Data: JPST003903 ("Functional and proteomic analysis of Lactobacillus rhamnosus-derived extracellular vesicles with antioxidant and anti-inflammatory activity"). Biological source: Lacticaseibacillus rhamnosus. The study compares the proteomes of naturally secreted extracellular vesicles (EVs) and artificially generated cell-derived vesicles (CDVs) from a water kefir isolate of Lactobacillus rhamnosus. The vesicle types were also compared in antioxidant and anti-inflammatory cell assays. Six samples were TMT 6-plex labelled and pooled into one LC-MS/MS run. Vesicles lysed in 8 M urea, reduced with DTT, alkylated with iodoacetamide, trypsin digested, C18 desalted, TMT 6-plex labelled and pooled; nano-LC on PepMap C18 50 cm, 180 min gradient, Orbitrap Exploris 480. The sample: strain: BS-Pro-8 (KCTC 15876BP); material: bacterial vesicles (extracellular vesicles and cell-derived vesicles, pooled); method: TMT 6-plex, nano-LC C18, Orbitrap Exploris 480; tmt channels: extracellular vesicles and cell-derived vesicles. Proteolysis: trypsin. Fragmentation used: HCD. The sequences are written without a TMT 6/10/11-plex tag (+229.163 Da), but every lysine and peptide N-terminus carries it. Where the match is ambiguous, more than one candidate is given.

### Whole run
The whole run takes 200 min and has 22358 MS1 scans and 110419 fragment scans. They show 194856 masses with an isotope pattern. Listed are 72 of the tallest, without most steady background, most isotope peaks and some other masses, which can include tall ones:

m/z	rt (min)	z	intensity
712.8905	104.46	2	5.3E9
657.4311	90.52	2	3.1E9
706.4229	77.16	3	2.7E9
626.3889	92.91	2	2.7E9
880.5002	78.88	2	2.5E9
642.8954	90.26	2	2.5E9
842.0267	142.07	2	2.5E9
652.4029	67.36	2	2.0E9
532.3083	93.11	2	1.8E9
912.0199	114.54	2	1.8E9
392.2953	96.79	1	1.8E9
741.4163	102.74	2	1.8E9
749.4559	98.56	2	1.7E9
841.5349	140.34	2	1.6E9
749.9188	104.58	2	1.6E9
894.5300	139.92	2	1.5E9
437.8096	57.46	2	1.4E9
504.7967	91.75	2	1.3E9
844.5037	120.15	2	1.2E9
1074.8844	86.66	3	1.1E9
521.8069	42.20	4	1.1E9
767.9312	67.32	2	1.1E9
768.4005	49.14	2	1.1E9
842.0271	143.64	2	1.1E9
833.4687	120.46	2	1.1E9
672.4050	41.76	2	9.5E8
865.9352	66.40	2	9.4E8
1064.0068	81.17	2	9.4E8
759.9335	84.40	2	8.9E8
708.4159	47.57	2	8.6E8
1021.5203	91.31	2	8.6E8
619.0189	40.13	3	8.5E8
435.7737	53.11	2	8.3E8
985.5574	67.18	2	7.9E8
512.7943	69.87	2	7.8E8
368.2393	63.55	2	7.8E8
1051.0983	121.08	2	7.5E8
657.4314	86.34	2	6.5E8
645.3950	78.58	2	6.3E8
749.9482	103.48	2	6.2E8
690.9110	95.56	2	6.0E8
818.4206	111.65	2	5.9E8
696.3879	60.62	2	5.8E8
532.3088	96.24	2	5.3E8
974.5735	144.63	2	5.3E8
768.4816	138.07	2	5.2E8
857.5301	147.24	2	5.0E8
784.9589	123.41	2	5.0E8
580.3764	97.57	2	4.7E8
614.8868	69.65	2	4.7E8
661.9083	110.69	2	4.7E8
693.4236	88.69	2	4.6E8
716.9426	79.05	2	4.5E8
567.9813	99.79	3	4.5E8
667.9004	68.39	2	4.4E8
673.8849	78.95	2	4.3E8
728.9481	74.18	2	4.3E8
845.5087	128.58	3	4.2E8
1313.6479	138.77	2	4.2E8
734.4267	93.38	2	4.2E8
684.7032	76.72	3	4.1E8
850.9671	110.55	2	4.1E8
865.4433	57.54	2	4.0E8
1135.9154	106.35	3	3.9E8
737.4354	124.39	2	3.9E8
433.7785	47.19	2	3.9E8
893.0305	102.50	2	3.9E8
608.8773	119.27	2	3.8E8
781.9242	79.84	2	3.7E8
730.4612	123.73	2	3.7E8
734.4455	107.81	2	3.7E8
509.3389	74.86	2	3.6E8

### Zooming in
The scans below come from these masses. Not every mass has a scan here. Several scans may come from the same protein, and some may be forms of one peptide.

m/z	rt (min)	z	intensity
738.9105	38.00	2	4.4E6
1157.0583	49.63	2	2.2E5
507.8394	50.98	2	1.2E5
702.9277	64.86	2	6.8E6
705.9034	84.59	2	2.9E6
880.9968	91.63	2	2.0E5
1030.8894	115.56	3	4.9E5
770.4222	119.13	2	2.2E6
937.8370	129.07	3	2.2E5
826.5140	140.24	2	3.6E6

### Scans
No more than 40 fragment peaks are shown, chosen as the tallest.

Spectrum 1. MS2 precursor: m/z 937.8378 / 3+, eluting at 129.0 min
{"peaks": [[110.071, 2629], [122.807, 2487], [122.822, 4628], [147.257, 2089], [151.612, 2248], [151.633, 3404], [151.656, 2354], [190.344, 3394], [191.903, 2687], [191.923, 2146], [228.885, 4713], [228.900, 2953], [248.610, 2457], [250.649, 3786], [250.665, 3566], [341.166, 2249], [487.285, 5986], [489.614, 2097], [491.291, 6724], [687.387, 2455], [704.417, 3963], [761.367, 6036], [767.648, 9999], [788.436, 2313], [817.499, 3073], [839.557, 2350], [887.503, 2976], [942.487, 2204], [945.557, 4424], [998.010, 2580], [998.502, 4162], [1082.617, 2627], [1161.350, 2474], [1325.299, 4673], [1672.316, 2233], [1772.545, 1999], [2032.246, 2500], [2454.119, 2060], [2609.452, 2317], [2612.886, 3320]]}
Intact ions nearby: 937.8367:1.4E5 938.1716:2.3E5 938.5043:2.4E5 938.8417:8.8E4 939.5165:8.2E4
Top candidate: ENTITVGTNDIAEAAHQIAEQK - 0.90
Source protein: Hydrolase (E6L36_13500, A0A508Z169)
Fragment annotation: H immonium (110.071) | b4 (687.387) | y4 (704.417) | b5 (788.436) | y5 (817.499) | b6 (887.503) | y6 (945.557) | b17++ (998.010) | y7 (1082.617)

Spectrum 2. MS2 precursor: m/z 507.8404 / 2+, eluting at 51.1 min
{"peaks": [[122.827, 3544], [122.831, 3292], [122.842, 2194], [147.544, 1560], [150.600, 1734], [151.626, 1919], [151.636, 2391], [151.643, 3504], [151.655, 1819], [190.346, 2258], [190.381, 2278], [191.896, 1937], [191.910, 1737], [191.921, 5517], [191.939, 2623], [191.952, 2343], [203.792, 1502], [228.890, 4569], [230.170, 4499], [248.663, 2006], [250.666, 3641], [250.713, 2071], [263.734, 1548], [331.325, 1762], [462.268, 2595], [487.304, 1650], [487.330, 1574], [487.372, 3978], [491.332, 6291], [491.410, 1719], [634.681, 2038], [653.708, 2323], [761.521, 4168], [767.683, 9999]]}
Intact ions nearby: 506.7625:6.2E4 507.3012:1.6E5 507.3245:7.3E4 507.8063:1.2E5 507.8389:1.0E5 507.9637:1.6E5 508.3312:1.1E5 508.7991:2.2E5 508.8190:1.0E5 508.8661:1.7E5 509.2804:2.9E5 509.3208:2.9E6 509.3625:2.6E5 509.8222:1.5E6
Top candidate: unassigned

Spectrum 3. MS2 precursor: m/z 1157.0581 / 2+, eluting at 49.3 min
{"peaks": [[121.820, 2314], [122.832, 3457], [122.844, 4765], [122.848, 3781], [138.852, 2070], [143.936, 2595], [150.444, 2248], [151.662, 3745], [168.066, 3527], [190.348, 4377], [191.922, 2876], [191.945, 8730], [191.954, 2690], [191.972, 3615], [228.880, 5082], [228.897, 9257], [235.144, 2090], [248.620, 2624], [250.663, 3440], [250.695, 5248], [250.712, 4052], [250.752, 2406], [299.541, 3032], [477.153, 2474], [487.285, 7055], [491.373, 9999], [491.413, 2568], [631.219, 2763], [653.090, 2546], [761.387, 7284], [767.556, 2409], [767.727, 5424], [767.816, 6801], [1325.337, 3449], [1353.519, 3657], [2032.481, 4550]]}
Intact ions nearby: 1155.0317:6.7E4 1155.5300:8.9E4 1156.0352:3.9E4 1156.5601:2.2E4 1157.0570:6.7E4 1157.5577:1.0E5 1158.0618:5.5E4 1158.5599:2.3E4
Top candidate: no reliable match

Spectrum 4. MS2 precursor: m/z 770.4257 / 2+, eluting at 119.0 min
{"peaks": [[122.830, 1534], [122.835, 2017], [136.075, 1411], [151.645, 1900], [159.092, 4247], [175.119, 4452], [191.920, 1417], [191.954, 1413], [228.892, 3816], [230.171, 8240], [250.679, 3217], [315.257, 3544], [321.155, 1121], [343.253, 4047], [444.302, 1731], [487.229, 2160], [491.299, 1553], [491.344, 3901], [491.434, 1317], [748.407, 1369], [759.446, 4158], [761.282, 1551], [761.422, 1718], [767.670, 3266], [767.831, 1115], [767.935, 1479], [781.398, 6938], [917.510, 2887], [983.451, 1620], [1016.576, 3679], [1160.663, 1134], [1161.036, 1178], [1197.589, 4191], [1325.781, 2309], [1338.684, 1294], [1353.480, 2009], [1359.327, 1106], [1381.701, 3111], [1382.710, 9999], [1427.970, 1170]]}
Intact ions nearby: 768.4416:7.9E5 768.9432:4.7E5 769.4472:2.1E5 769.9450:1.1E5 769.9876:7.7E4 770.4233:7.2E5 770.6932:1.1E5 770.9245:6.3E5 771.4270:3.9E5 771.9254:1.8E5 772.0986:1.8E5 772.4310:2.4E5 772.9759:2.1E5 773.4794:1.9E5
Top candidate: ITLSDGTVWYR - 0.90
Source protein: Hydrolase (E6L36_13500, A0A508Z169)
Fragment annotation: Y immonium (136.075) | W immonium (159.092) | y1 (175.119) | tag ion (230.171) | a1 (315.257) | y2-NH3 (321.155) | b1 (343.253) | b2 (444.302) | b5 (759.446) | prec-H2O++ (761.422) | y6 (781.398) | b7 (917.510) | y8 (983.451) | b8 (1016.576) | y10 (1197.589)

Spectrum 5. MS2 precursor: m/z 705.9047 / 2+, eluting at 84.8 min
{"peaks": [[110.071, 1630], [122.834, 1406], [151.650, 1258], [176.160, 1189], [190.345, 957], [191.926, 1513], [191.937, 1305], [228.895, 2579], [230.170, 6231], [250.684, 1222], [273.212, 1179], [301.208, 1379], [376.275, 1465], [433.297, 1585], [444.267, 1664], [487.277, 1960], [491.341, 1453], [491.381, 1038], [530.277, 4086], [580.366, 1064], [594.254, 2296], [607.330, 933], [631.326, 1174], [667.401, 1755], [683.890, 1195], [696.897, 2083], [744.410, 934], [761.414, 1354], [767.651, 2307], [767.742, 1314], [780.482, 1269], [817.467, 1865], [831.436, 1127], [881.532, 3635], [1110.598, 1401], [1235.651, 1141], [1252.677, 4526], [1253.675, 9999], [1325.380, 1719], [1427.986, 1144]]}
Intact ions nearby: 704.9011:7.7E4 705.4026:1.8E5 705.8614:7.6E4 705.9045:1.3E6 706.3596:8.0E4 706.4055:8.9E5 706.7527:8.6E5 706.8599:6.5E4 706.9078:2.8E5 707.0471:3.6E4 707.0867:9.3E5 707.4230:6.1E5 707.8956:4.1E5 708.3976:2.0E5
Top candidate: ANDTLSFGK - 0.99
Source protein: Ribosomal RNA large subunit methyltransferase H (rlmH, A0A5P5ZGJ6)
Fragment annotation: tag ion (230.170) | a1 (273.212) | b1 (301.208) | y1 (376.275) | y2 (433.297) | b3 (530.277) | y3 (580.366) | b4 (631.326) | y4 (667.401) | prec-H2O++ (696.897) | b5 (744.410) | y5 (780.482) | b6 (831.436) | y6 (881.532) | y8 (1110.598)

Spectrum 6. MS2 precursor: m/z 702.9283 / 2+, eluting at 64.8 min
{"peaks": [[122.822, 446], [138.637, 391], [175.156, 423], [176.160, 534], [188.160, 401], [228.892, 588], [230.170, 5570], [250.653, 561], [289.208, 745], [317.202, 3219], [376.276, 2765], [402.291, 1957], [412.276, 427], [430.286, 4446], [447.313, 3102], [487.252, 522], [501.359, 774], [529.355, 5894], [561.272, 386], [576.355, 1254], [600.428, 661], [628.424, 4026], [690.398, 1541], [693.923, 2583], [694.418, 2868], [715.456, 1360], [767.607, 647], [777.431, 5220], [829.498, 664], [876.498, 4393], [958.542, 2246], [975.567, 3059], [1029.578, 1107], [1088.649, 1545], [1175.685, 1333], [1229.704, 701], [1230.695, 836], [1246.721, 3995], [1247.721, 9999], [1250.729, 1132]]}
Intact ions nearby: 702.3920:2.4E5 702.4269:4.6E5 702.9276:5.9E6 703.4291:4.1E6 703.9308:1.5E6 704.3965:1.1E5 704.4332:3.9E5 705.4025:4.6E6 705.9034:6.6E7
Top candidate: SIVVSNEAK - 0.99
Source protein: Hydrolase (E6L36_13500, A0A508Z169)
Fragment annotation: tag ion (230.170) | a1 (289.208) | b1 (317.202) | y1 (376.276) | a2 (402.291) | b2-H2O (412.276) | b2 (430.286) | y2 (447.313) | a3 (501.359) | b3 (529.355) | y3 (576.355) | a4 (600.428) | b4 (628.424) | y4 (690.398) | prec-H2O++ (693.923) | prec-NH3++ (694.418) | b5 (715.456) | y5 (777.431) | b6 (829.498) | y6 (876.498) | b7 (958.542) | y7 (975.567) | b8 (1029.578) | y8 (1088.649)

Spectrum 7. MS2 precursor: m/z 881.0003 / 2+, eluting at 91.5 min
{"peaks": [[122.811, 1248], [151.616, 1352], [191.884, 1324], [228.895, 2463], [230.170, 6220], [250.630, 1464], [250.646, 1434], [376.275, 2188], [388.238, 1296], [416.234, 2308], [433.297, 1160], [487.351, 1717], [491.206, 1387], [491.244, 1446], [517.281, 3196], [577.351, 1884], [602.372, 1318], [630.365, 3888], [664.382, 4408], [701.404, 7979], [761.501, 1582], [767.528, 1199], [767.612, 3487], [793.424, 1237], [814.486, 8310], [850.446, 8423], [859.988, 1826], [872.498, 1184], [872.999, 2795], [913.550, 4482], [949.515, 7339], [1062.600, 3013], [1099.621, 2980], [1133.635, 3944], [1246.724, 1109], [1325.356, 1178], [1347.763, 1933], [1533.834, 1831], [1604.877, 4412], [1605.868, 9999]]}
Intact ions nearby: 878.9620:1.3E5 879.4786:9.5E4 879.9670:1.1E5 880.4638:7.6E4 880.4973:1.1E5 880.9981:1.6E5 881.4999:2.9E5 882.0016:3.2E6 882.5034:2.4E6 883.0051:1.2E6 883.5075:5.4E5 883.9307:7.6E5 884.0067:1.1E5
Top candidate: GEMVALVGPTGSGK - 0.90
Source protein: Multidrug ABC transporter permease (BWR10_02690, A0AAP7G0H6)
Fragment annotation: tag ion (230.170) | y1 (376.275) | a2 (388.238) | b2 (416.234) | y2 (433.297) | y4 (577.351) | y12-H2O++ (664.382) | prec-NH3++ (872.498)

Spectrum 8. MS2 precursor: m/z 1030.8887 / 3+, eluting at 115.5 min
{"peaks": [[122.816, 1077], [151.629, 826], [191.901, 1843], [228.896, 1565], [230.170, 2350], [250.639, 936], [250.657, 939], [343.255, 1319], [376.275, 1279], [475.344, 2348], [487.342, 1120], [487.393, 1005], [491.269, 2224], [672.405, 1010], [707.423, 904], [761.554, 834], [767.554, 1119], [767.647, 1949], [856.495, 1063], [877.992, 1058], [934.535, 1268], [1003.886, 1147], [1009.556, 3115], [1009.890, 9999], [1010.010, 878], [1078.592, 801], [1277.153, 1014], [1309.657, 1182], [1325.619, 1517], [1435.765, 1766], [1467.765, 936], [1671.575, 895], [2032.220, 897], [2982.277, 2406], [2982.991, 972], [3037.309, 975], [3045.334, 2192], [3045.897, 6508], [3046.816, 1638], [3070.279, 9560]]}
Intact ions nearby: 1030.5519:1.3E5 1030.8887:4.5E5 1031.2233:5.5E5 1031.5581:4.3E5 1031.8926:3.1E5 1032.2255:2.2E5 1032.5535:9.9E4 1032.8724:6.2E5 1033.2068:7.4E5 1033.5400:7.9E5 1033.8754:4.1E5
Top candidate: IVEVADEKAPENLSEAEM[Oxidation]ADVK - 0.60
Source protein: Ribosomal RNA large subunit methyltransferase H (rlmH, A0A5P5ZGJ6), if the peptide is right
Fragment annotation: tag ion (230.170) | b1 (343.255) | y1 (376.275) | y2 (475.344) | b9++ (707.423) | b6 (856.495) | prec-CH4SO+++ (1009.556) | prec-CH4SO+++ isotope (1009.890)

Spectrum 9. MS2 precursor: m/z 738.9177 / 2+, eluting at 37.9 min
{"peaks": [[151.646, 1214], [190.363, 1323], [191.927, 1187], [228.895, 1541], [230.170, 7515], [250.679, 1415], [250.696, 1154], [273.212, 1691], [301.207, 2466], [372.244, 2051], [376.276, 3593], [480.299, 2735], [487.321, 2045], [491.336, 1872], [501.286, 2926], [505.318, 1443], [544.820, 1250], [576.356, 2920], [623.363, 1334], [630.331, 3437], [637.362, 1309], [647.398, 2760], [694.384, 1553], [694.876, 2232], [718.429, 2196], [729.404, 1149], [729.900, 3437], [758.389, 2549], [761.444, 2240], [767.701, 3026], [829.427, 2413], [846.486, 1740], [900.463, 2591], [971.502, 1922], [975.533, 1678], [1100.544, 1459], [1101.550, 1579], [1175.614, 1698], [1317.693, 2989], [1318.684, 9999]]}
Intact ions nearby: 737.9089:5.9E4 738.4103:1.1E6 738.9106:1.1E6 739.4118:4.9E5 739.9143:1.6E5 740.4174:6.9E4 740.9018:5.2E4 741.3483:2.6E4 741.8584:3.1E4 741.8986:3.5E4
Top candidate: AAEEQAAAEK at M+1 - 0.90
Source protein: Hydrolase (E6L36_13500, A0A508Z169)
Fragment annotation: tag ion (230.170) | a1 (273.212) | b1 (301.207) | b2 (372.244) | y1 (376.276) | b3 (501.286) | y2 (505.318) | y3 (576.356) | b4 (630.331) | y4 (647.398) | y5 (718.429) | prec-H2O++ (729.404) | prec-NH3++ (729.900) | b5 (758.389) | b6 (829.427) | y6 (846.486) | b7 (900.463) | b8 (971.502) | y7 (975.533) | b9 (1100.544) | b9 isotope (1101.550) | y9 (1175.614)

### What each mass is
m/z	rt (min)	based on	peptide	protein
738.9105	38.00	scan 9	AAEEQAAAEK at M+1	Hydrolase (A0A508Z169)
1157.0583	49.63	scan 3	not assigned	-
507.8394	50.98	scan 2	not assigned	-
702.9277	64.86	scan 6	SIVVSNEAK	Hydrolase (A0A508Z169)
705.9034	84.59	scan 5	ANDTLSFGK	rlmH
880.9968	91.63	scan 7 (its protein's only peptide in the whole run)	GEMVALVGPTGSGK	Multidrug ABC transporter permease (A0AAP7G0H6) (rests on one peptide)
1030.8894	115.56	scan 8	IVEVADEKAPENLSEAEM[Oxidation]ADVK (uncertain)	rlmH, if the peptide is right
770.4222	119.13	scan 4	ITLSDGTVWYR	Hydrolase (A0A508Z169)
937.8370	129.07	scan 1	ENTITVGTNDIAEAAHQIAEQK	Hydrolase (A0A508Z169)
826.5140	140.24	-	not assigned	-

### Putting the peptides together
- Scans 1, 4, 6 and 9: 4 peptides of Hydrolase (E6L36_13500, A0A508Z169). These scans cover residues 29-37, 56-77, 83-92 and 180-190 of its 229 residues.